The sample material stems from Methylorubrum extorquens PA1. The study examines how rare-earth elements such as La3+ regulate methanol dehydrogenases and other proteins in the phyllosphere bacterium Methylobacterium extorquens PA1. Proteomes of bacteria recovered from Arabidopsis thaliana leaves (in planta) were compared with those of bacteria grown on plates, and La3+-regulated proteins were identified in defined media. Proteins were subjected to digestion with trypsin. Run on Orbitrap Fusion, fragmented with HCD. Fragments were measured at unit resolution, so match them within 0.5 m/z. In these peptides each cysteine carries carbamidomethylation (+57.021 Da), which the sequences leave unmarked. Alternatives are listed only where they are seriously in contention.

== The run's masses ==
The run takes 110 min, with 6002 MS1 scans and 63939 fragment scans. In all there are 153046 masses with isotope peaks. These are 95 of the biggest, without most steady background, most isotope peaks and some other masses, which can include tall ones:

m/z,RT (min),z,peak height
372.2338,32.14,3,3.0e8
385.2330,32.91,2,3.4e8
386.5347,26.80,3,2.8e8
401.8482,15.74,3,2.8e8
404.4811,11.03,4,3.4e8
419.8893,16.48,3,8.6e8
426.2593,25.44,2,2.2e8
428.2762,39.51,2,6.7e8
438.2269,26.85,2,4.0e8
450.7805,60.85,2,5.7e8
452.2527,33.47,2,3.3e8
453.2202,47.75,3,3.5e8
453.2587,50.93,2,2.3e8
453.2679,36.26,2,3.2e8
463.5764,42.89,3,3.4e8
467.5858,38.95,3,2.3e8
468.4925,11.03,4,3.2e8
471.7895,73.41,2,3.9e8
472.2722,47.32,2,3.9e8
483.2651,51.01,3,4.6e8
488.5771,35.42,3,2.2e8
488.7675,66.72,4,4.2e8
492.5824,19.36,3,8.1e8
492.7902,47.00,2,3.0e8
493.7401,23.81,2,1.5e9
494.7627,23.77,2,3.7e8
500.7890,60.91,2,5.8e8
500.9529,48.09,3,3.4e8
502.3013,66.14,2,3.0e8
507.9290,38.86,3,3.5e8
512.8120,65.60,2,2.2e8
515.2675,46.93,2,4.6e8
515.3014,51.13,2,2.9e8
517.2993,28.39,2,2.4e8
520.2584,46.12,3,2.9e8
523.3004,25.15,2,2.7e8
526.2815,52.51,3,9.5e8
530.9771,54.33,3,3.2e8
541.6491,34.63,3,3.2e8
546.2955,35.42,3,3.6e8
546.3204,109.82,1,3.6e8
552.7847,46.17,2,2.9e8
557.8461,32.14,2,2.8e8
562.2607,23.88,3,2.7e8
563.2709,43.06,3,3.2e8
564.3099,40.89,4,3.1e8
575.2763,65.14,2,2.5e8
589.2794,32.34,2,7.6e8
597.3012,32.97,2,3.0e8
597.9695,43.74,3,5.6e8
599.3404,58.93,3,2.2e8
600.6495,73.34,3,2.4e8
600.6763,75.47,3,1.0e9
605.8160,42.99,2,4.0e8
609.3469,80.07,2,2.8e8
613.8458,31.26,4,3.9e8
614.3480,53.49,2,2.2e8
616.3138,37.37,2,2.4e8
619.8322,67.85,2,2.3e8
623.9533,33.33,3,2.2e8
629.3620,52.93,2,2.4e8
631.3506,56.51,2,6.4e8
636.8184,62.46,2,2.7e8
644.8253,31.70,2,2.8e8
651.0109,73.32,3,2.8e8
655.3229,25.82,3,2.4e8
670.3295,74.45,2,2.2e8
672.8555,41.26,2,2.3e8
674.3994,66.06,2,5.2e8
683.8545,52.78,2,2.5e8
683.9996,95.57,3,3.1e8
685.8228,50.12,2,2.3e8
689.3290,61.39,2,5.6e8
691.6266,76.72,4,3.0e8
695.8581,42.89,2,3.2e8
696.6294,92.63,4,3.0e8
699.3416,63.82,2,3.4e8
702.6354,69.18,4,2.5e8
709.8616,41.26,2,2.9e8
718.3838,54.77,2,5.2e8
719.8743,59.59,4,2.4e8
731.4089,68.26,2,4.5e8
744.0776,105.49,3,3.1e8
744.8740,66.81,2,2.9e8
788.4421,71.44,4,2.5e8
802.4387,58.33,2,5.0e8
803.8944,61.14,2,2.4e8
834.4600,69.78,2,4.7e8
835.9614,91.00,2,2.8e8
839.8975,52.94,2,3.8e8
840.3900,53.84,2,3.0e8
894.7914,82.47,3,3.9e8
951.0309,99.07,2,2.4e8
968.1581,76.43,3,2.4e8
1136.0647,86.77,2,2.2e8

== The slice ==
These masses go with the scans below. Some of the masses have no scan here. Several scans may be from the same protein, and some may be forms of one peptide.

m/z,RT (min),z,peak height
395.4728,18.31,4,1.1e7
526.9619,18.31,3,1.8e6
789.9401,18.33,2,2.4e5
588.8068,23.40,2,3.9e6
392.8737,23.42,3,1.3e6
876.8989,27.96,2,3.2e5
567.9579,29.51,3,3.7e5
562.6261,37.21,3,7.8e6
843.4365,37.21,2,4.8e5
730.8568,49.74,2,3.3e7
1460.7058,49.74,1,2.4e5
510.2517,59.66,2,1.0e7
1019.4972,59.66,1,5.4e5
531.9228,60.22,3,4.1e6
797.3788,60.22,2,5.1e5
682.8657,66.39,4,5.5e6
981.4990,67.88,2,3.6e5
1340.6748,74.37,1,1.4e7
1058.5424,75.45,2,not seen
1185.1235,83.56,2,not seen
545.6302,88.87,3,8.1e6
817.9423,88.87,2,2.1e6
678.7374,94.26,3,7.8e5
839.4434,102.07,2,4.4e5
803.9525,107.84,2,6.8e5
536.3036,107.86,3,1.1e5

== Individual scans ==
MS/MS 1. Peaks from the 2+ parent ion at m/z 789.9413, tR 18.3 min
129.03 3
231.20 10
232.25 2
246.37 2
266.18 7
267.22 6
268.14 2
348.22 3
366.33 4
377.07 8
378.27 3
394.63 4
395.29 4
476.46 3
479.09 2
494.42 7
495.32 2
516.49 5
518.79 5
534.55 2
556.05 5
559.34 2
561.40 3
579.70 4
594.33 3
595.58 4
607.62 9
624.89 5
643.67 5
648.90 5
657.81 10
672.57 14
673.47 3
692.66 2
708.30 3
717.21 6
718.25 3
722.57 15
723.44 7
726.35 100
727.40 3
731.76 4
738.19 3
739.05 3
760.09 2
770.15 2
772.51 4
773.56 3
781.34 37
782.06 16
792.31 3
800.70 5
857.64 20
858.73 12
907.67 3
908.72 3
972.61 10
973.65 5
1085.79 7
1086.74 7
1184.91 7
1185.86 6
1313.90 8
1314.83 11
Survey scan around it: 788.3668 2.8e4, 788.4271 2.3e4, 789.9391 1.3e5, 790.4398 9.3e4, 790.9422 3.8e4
Plausible peptides:
#1 KHEVIDGKGVLNNR, probability 99%
Peak labels:
266.18	b2
395.29	b3
476.46	b4-H2O
494.42	b4
495.32	b4 M+1
516.49	y4
607.62	b5
657.81	y12^2
672.57	y6
673.47	y6 M+1
722.57	b6
723.44	b6 M+1
726.35	y13^2
781.34	precursor-H2O^2
800.70	y7
857.64	y8
858.73	y8 M+1
907.67	b8
972.61	y9
973.65	y9 M+1
1085.79	y10
1184.91	y11
1185.86	y11 M+1
1313.90	y12

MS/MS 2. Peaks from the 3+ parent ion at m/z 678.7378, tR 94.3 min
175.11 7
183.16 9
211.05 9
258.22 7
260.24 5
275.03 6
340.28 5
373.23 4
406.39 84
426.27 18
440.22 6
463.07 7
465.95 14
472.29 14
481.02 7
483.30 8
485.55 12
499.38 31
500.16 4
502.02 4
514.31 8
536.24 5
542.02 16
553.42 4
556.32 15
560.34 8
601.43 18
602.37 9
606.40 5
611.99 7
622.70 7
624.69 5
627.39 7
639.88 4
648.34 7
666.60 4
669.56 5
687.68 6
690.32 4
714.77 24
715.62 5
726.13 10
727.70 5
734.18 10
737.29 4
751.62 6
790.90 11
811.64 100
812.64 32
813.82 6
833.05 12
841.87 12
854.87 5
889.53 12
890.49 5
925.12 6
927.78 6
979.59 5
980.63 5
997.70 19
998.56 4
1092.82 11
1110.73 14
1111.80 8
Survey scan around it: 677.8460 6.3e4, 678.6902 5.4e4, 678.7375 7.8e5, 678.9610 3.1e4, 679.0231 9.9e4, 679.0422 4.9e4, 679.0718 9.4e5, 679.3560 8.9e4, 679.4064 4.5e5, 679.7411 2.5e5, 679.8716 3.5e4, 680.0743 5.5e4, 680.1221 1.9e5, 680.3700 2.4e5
Plausible peptides:
#1 EQLIREVEIIPLEVVVR, probability 99%
Peak labels:
175.11	y1
258.22	b2
373.23	y3
406.39	y7^2
463.07	y8^2
472.29	y4
499.38	b8^2
601.43	y5
602.37	y5 M+1
714.77	y6
715.62	y6 M+1
811.64	y7
812.64	y7 M+1
889.53	y15^2
979.59	b8-H2O
997.70	b8
998.56	b8 M+1
1110.73	b9
1111.80	b9 M+1

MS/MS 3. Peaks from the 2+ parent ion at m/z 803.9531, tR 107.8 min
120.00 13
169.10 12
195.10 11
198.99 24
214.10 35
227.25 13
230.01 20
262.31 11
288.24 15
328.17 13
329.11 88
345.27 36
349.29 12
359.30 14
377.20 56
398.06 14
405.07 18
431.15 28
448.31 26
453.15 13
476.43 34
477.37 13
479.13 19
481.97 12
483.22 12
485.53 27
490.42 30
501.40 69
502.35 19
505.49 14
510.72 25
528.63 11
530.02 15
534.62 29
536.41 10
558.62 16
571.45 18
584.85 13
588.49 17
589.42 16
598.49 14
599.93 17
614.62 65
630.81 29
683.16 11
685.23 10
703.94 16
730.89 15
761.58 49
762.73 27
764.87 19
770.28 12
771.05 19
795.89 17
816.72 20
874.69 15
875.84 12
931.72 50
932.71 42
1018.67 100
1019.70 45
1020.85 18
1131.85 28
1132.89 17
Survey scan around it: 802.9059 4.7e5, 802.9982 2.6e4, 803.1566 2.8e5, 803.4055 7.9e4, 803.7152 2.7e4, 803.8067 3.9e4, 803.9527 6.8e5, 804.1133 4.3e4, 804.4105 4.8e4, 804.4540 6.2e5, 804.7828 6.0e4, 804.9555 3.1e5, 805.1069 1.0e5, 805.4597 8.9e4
Plausible peptides:
#1 VNDFLSGLFLGVGIR, probability 99%
Peak labels:
120.00	imm(F)
214.10	b2
288.24	y2
329.11	b3
345.27	y3
448.31	a4
476.43	b4
477.37	b4 M+1
501.40	y5
502.35	y5 M+1
571.45	b5-H2O
614.62	y6
761.58	y7
762.73	y7 M+1
874.69	y8
931.72	y9
1018.67	y10
1019.70	y10 M+1
1131.85	y11
1132.89	y11 M+1

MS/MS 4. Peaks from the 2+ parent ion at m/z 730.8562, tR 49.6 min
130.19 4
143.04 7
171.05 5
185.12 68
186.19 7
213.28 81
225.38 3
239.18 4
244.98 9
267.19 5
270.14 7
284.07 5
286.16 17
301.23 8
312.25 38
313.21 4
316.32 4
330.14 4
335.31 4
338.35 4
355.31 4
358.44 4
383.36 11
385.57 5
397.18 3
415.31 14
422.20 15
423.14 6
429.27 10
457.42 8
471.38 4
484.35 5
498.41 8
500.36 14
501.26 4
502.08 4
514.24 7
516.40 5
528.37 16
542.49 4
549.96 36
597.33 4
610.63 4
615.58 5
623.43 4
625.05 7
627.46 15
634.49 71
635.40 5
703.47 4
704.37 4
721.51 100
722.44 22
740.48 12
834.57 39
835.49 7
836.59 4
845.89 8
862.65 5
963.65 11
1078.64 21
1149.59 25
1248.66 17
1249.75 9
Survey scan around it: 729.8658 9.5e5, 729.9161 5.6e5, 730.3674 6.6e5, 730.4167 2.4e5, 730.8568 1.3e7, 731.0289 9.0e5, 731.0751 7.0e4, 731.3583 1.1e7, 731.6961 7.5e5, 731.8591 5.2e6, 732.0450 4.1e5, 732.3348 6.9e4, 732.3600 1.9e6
Plausible peptides:
#1 IVVADEISPDSCR, probability 99%
Peak labels:
185.12	a2
213.28	b2
312.25	b3
335.31	y2
355.31	a4
383.36	b4
422.20	y3
423.14	y3 M+1
498.41	b5
625.05	y11^2
627.46	b6
634.49	y5
635.40	y5 M+1
703.47	y6-H2O
704.37	y6-NH3
721.51	y6
722.44	y6 M+1
740.48	b7
834.57	y7
835.49	y7 M+1
963.65	y8
1078.64	y9
1149.59	y10
1248.66	y11
1249.75	y11 M+1

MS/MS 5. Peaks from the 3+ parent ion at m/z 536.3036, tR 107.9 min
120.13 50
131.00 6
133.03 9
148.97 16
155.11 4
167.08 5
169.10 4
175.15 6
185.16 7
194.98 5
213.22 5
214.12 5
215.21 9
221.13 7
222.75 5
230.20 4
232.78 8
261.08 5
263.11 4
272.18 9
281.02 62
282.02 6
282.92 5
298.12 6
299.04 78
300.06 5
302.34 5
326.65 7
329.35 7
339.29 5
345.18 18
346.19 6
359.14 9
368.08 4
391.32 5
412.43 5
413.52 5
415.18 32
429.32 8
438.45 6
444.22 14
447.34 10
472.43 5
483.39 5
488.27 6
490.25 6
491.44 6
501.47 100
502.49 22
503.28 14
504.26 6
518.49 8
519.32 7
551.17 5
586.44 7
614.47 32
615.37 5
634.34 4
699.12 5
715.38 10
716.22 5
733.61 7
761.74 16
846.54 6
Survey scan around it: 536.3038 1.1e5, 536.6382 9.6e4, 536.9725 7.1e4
Same neutral mass as scan 3, at another charge and at about the same time. The peaks in common include that scan's b2, b3, y3, y5, y6 and y7.
Plausible peptides:
#1 VNDFLSGLFLGVGIR, probability 99%
Peak labels:
120.13	imm(F)
175.15	y1
214.12	b2
329.35	b3
345.18	y3
444.22	y4
501.47	y5
502.49	y5 M+1
614.47	y6
615.37	y6 M+1
715.38	b7-H2O
716.22	b7-H2O M+1
761.74	y7
846.54	b8

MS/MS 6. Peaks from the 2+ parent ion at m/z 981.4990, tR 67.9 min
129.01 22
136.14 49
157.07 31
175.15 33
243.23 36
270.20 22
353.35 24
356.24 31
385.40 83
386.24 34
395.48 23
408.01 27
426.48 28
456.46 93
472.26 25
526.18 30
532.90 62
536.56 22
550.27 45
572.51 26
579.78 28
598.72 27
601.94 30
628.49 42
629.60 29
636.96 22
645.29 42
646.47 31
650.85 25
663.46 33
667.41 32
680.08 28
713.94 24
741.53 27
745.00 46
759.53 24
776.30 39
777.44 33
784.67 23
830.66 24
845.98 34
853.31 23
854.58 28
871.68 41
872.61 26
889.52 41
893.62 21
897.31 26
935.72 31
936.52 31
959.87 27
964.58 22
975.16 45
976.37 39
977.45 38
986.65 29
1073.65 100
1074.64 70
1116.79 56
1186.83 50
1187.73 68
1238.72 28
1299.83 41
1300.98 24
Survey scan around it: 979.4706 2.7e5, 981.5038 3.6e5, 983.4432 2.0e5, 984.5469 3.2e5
Plausible peptides:
#1 GSYNQLLLSDSAEQAPIR, probability 99%
Peak labels:
136.14	imm(Y)
175.15	y1
270.20	y2-H2O
385.40	y3
456.46	y4
550.27	b5
650.85	y12^2
663.46	b6
759.53	b7-NH3
776.30	b7
784.67	y7
854.58	y8-NH3
871.68	y8
889.52	b8
986.65	y9
1073.65	y10
1074.64	y10 M+1
1186.83	y11
1299.83	y12
1300.98	y12 M+1

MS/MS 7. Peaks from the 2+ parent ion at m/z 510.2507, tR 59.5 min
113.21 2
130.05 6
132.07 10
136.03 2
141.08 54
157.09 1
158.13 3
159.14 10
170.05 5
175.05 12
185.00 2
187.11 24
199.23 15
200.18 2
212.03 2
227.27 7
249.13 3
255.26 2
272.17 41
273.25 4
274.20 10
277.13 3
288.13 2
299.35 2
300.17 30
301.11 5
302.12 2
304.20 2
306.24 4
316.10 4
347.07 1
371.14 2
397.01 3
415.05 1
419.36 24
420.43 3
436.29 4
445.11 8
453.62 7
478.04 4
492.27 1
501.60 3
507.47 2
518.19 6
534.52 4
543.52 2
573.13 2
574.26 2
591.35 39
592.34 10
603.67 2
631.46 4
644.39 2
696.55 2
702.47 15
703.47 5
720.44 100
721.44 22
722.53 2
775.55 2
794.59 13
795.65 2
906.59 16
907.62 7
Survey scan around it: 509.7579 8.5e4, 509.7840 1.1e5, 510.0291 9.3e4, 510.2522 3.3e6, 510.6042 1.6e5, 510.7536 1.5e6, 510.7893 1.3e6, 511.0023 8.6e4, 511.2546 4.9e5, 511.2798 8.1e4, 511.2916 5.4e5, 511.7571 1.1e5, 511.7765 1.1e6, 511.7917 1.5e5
Plausible peptides:
#1 LWEGDLMR, probability 99%
Peak labels:
158.13	y1-NH3
159.14	imm(W)
175.05	y1
272.17	a2
288.13	y2-H2O
300.17	b2
306.24	y2
419.36	y3
420.43	y3 M+1
534.52	y4
574.26	y5-NH3
591.35	y5
592.34	y5 M+1
702.47	y6-H2O
720.44	y6
721.44	y6 M+1
906.59	y7
907.62	y7 M+1

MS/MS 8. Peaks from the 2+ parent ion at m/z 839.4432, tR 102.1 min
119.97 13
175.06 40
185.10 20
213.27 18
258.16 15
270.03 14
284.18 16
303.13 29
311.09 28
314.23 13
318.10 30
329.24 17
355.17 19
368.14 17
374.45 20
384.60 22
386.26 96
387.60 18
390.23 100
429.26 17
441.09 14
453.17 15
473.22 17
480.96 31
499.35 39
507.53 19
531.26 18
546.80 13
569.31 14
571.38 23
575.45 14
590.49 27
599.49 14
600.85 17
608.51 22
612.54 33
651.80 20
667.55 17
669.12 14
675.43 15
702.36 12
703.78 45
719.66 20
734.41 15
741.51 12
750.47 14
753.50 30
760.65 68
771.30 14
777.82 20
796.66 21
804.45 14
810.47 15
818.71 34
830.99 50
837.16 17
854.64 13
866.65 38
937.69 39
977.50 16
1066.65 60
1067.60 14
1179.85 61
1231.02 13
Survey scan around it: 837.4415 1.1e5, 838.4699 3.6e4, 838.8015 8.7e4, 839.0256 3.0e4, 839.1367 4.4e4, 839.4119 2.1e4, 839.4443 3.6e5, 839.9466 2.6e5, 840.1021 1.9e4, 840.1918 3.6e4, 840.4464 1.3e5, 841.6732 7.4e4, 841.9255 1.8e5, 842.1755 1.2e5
Plausible peptides:
#1 (+43.01)-DLGGLIEAYTEVAKR, probability 75%
#2 something else, probability 25%
Peak labels:
175.06	y1
303.13	y2
329.24	b3
368.14	b4-H2O
374.45	y3
386.26	b4
473.22	y4
499.35	b5
590.49	y10^2
612.54	b6
675.43	y12^2
703.78	y6 or y13^2
741.51	b7
760.65	y14^2
866.65	y7
937.69	y8
1066.65	y9
1067.60	y9 M+1
1179.85	y10

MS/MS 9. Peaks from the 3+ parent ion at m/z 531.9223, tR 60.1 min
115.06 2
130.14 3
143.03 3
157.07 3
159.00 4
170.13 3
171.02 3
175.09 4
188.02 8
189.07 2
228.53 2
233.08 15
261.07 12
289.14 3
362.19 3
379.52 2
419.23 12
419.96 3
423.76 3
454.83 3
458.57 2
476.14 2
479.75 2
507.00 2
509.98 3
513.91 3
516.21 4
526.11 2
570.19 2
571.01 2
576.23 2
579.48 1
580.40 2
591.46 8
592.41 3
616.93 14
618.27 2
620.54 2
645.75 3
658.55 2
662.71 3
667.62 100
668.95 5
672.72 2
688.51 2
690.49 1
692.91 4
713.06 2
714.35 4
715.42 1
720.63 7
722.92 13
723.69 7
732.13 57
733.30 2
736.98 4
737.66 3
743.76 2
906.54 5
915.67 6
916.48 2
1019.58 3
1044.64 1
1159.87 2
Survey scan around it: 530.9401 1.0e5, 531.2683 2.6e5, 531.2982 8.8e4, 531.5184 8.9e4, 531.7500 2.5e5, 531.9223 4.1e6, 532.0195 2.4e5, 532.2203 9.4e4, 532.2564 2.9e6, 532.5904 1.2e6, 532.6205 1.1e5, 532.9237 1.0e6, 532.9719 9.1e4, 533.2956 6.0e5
Relative to scan 7, the neutral mass is about 574.26 Da heavier. Recurring here: scan 7's y1, y5 and y7.
Plausible peptides:
#1 METGRLWEGDLMR, probability 99%
Peak labels:
175.09	y1
233.08	a2
261.07	b2
289.14	y2-NH3
362.19	b3
419.23	y3 or b4
591.46	y5
592.41	y5 M+1
616.93	y10^2
667.62	y11^2
722.92	y12-H2O^2
732.13	y12^2
906.54	y7
1019.58	y8

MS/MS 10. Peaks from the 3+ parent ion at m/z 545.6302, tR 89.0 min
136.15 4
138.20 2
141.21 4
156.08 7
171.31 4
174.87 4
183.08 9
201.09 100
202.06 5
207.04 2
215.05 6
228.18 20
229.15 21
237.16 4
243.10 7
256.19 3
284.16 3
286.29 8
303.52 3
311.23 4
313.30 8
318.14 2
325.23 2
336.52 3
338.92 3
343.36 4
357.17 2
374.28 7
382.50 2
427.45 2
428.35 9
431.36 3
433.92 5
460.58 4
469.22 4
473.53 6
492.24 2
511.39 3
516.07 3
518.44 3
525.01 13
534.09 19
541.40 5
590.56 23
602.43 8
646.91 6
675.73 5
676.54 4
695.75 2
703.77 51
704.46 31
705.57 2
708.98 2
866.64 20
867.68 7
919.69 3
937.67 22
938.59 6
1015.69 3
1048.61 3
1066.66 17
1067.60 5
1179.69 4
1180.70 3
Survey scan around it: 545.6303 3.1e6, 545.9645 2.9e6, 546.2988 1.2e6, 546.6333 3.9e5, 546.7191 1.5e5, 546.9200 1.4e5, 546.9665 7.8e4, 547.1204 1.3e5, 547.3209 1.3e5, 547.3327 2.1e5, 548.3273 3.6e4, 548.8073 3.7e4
Plausible peptides:
#1 DLGGLIEAYTEVAKR, probability 99%
Peak labels:
136.15	imm(Y)
201.09	a2
229.15	b2
303.52	y2
313.30	y8^3
325.23	b4-H2O
343.36	b4
374.28	y3
428.35	a5
433.92	y7^2
473.53	y4
525.01	y9-H2O^2
534.09	y9^2
590.56	y10^2
602.43	y5
646.91	y11^2
675.73	y12^2
703.77	y6 or y13^2
866.64	y7
867.68	y7 M+1
937.67	y8
938.59	y8 M+1
1015.69	b10-H2O
1066.66	y9
1067.60	y9 M+1
1179.69	y10
1180.70	y10 M+1

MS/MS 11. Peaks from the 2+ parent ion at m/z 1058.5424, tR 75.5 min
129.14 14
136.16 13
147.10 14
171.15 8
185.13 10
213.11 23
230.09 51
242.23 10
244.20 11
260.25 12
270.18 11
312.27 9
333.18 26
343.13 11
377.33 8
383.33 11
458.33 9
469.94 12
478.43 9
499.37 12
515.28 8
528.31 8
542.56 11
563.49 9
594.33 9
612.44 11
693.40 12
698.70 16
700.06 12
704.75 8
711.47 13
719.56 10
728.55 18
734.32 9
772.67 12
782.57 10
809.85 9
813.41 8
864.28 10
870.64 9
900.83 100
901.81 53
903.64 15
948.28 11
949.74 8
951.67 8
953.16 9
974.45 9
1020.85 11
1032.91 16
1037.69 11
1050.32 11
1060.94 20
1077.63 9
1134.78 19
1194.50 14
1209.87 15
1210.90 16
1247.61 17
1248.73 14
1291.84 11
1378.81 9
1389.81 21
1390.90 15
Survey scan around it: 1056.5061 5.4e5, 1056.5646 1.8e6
Compared with scan 4, the neutral mass is about 655.37 Da heavier. Shared peaks include scan 4's b2, b3 and b4. Shifted by that mass: scan 4's y3 to 1077.63 (y8 here).
Plausible peptides:
#1 IVVADEISPDSCRLWDIK, probability 85%
#2 something else, probability 15%
Peak labels:
129.14	y1-H2O
147.10	y1
185.13	a2
213.11	b2
242.23	y2-H2O
260.25	y2
312.27	b3
383.33	b4
809.85	y13^2
813.41	y6-NH3
1077.63	y8

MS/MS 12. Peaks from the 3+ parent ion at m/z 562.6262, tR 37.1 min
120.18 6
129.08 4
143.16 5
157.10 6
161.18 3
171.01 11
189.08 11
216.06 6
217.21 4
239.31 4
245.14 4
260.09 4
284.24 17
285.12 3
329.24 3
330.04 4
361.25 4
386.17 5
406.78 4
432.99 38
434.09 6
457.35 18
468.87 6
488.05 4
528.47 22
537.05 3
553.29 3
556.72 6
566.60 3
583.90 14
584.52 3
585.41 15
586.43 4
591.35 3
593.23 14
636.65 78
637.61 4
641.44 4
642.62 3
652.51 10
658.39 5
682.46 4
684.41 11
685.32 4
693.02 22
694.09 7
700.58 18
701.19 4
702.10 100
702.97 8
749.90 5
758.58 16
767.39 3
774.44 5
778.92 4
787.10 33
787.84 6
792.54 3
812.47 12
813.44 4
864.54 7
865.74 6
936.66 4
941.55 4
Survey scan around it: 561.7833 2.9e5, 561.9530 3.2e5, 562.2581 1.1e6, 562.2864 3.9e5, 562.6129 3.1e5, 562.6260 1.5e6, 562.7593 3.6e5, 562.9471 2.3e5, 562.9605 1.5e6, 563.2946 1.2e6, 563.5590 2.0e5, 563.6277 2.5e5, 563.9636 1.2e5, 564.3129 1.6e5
Plausible peptides:
#1 LGIMSENEKVQAGGPR, probability 99%
Peak labels:
143.16	a2
157.10	y1-H2O
171.01	b2
284.24	b3
329.24	y3
386.17	y4
406.78	y8^2
457.35	y5
528.47	y10^2
583.90	y11-H2O^2
585.41	y6
586.43	y6 M+1
593.23	y11^2
636.65	y12^2
684.41	y7
685.32	y7 M+1
693.02	y13-H2O^2
702.10	y13^2
758.58	y14^2
787.10	y15^2
812.47	y8
813.44	y8 M+1
941.55	y9

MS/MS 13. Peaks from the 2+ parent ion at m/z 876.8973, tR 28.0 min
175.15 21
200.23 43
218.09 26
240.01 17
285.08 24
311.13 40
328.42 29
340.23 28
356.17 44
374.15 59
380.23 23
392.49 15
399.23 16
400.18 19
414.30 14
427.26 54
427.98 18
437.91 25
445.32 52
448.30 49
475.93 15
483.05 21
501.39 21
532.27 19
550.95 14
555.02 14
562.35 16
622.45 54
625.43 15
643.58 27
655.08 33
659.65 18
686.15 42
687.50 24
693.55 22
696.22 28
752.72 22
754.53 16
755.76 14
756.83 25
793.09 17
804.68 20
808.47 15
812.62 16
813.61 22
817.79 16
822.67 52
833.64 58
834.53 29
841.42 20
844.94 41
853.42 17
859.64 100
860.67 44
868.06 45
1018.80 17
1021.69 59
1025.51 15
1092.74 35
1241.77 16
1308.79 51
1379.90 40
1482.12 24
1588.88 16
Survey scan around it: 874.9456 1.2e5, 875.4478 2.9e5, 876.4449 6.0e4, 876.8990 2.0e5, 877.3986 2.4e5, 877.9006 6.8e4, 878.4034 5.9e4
Plausible peptides:
#1 GSSAAASEAAQEASSTEAK, probability 99%
Peak labels:
200.23	y2-H2O
218.09	y2
374.15	b5
427.26	b6-H2O
445.32	b6
448.30	y4
475.93	y9^2
532.27	b7
622.45	y6
643.58	b8-H2O
655.08	y13^2
693.55	y7
752.72	y16-H2O^2
822.67	y8
868.06	precursor-H2O^2
1021.69	y10
1092.74	y11
1308.79	y13
1379.90	y14
1588.88	b18-H2O

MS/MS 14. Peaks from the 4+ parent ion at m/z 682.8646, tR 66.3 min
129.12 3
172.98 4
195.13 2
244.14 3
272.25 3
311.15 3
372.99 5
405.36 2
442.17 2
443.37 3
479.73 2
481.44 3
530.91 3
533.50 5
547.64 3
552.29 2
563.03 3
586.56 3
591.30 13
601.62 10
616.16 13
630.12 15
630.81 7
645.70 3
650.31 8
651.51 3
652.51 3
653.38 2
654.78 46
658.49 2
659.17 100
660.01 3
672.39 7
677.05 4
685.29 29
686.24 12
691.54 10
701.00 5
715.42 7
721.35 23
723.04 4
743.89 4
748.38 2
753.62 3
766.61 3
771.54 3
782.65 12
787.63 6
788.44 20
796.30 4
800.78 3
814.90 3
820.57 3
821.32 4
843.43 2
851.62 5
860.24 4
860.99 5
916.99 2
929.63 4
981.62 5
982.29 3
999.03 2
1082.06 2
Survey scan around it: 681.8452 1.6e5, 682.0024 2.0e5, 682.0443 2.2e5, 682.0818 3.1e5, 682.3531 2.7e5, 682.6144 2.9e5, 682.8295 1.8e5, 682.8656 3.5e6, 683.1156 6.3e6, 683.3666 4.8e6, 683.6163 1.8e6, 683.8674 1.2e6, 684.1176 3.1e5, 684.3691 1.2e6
Plausible peptides: unidentified

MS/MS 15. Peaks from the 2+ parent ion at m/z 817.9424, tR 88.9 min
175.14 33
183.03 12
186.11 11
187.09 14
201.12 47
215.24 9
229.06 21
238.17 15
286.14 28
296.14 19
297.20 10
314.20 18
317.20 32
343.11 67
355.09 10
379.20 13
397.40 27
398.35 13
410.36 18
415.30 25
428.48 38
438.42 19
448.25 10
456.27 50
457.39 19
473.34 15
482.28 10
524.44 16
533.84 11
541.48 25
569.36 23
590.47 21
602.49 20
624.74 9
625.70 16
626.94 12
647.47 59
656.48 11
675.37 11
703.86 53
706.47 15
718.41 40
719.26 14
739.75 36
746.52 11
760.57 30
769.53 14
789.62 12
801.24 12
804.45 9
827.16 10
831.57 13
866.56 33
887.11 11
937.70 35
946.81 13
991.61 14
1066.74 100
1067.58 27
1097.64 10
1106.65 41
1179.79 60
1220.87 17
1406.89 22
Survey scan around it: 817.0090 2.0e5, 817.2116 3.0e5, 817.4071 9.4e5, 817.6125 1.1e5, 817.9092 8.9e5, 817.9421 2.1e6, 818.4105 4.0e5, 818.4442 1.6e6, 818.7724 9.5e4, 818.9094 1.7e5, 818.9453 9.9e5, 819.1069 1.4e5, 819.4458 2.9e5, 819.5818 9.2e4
Same neutral mass as scan 10, at another charge and at about the same time. The peaks in common include scan 10's y5, y7, y8, y9, y9^2, y10, y10^2 and y12^2.
Plausible peptides:
#1 DLGGLIEAYTEVAKR, probability 99%
Peak labels:
175.14	y1
201.12	a2
229.06	b2
286.14	b3
343.11	b4
438.42	b5-H2O
456.27	b5
457.39	b5 M+1
473.34	y4
533.84	y9^2
541.48	a6
569.36	b6
590.47	y10^2
602.49	y5
675.37	y12^2
703.86	y13^2
760.57	y14^2
769.53	b8
866.56	y7
937.70	y8
1066.74	y9
1067.58	y9 M+1
1179.79	y10
1406.89	y13

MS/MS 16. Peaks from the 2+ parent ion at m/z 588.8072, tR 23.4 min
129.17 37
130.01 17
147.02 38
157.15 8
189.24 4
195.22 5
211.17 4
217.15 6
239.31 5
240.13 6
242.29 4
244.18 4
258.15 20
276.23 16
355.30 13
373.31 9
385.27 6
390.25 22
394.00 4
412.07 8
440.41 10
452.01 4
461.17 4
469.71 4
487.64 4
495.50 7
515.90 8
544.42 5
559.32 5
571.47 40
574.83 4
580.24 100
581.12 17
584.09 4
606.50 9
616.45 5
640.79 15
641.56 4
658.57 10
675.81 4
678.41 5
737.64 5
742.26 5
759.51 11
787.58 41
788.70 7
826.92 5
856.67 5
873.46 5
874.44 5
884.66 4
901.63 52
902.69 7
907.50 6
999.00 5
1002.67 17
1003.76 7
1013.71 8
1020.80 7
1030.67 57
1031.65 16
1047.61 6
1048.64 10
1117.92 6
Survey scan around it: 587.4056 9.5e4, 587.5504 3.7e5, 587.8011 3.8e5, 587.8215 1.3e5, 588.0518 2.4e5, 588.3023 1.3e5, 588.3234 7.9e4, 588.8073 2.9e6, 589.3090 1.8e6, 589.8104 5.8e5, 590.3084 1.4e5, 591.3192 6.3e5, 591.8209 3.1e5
Plausible peptides:
#1 RLGIMSENEK, probability 99%
Peak labels:
129.17	a1
242.29	a2
276.23	y2
373.31	y3-NH3
390.25	y3
440.41	b4
571.47	b5
580.24	precursor-H2O^2
606.50	y5
658.57	b6
759.51	a7
787.58	b7
788.70	b7 M+1
901.63	b8
902.69	b8 M+1
907.50	y8
1002.67	y9-H2O or a9
1030.67	b9
1031.65	b9 M+1

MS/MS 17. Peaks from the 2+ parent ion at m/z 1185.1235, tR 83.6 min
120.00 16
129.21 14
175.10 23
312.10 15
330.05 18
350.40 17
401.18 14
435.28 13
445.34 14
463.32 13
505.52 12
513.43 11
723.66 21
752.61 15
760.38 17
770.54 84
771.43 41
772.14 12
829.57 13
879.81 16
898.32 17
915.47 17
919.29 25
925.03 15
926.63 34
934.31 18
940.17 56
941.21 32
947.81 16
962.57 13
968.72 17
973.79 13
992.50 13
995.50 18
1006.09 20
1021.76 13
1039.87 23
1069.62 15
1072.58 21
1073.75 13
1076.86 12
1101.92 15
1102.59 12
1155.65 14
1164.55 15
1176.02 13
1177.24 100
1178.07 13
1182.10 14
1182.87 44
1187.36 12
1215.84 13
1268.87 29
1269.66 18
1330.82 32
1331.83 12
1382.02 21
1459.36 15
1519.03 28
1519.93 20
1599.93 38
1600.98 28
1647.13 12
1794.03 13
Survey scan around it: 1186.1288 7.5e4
Plausible peptides:
#1 ISEFVFQHLNDIGVPTHFIR, probability 99%
Peak labels:
120.00	imm(F)
175.10	y1
435.28	y3
723.66	b6
752.61	y6-H2O
760.38	y13^2
770.54	y6
771.43	y6 M+1
926.63	y8
1021.76	y9-H2O
1039.87	y9
1101.92	b9
1215.84	b10
1268.87	y11
1330.82	b11
1331.83	b11 M+1
1382.02	y12
1519.03	y13
1519.93	y13 M+1
1599.93	b14
1600.98	b14 M+1
1647.13	y14
1794.03	y15

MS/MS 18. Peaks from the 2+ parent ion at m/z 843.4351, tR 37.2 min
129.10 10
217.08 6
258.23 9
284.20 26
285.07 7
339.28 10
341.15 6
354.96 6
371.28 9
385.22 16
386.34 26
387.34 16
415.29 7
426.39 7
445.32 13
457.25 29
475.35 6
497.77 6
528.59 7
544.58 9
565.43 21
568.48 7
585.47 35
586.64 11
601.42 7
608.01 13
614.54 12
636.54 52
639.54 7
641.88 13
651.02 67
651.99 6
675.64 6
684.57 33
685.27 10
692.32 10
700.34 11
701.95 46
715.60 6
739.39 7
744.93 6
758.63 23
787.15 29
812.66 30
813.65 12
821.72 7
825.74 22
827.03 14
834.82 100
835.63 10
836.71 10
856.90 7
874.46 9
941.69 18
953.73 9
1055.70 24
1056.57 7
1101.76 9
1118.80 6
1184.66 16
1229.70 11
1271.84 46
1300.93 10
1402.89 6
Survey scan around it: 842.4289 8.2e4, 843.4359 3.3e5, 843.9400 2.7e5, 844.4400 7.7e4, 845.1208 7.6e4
Same neutral mass as scan 12, in a different charge state and at about the same time. Shared peaks include scan 12's y7, y8, y9, y10^2, y12^2, y13^2, y14^2 and y15^2.
Plausible peptides:
#1 LGIMSENEKVQAGGPR, probability 99%
Peak labels:
284.20	b3
386.34	y4
415.29	b4
457.25	y5
528.59	y10^2
568.48	y6-NH3
585.47	y6
586.64	y6 M+1
636.54	y12^2
651.02	b12^2
684.57	y7
701.95	y13^2
758.63	y14^2
787.15	y15^2
812.66	y8
813.65	y8 M+1
834.82	precursor-H2O^2
874.46	b8
941.69	y9
1055.70	y10
1056.57	y10 M+1
1101.76	b10
1184.66	y11
1229.70	b11
1271.84	y12
1300.93	b12
1402.89	y13

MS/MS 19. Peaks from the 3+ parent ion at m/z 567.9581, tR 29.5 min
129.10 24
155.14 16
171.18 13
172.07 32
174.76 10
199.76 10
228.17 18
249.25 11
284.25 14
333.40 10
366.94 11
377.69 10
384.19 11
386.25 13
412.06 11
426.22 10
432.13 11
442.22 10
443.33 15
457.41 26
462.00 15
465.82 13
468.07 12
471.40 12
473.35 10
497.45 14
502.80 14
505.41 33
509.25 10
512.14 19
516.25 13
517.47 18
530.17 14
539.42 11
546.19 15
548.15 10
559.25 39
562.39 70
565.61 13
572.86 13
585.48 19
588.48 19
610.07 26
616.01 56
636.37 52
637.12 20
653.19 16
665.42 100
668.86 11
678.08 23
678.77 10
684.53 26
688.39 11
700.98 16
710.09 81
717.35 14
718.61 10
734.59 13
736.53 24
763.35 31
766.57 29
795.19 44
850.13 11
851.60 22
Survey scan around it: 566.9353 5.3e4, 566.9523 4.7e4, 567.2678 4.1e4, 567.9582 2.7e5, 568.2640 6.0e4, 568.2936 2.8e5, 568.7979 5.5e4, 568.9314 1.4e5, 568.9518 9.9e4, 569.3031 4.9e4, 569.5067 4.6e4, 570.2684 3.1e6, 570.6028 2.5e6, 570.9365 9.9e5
Against scan 12, this peptide measures about 16.00 Da heavier. Shared peaks include scan 12's b2, b3, y4, y5, y6, y7 and y12^2. Shifted by that mass, divided by the ion's charge: scan 12's y13^2 to 710.09, y14^2 to 766.57, y15^2 to 795.19.
Plausible peptides:
#1 LGIM(+15.99)SENEKVQAGGPR, probability 99%
Peak labels:
171.18	b2
284.25	b3
386.25	y4
457.41	y5
471.40	y9^2
559.25	b10^2
562.39	precursor-H2O^3
585.48	y6
636.37	y12^2
684.53	y7
710.09	y13^2
766.57	y14^2
795.19	y15^2

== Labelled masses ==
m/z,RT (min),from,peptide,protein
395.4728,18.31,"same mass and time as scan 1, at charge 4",KHEVIDGKGVLNNR,purC
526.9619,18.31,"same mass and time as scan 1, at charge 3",KHEVIDGKGVLNNR,purC
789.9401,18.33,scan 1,KHEVIDGKGVLNNR,purC
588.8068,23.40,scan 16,RLGIMSENEK,purC
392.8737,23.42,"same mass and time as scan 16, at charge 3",RLGIMSENEK,purC
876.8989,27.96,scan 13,GSSAAASEAAQEASSTEAK,Chemotaxis protein (A0A1S1P6V6)
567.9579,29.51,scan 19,LGIM(+15.99)SENEKVQAGGPR,purC
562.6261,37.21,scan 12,LGIMSENEKVQAGGPR,purC
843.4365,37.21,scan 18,LGIMSENEKVQAGGPR,purC
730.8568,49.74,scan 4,IVVADEISPDSCR,purC
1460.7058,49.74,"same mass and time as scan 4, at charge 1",IVVADEISPDSCR,purC
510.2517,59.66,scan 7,LWEGDLMR,purC
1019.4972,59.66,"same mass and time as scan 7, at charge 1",LWEGDLMR,purC
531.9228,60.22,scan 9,METGRLWEGDLMR,purC
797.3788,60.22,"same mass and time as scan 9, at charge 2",METGRLWEGDLMR,purC
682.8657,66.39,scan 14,unknown,-
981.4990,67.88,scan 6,GSYNQLLLSDSAEQAPIR,Chemotaxis protein (A0A1S1P6V6)
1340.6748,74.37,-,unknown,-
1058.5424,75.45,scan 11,IVVADEISPDSCRLWDIK,purC
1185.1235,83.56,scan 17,ISEFVFQHLNDIGVPTHFIR,purC
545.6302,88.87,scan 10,DLGGLIEAYTEVAKR,purC
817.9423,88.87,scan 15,DLGGLIEAYTEVAKR,purC
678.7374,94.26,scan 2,EQLIREVEIIPLEVVVR,purC
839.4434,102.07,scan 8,(+43.01)-DLGGLIEAYTEVAKR (uncertain),"purC, if the peptide is right"
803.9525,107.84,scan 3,VNDFLSGLFLGVGIR,purC
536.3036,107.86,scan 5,VNDFLSGLFLGVGIR,purC

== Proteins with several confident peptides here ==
- Scans 1, 2, 3, 4, 5, 7, 9, 10, 11, 12, 15, 16, 17, 18 and 19: 11 peptides of Phosphoribosylaminoimidazole-succinocarboxamide synthase (purC, B7L1X6, Methylorubrum extorquens). These scans cover residues 49-82, 88-104, 168-182, 188-218 and 231-261 of its 264 residues. Scan 8 may belong here too.
- Scans 6 and 13: 2 peptides of Chemotaxis protein (BK022_09375, A0A1S1P6V6, Methylorubrum extorquens). These scans cover residues 61-78 and 497-515 of its 693 residues.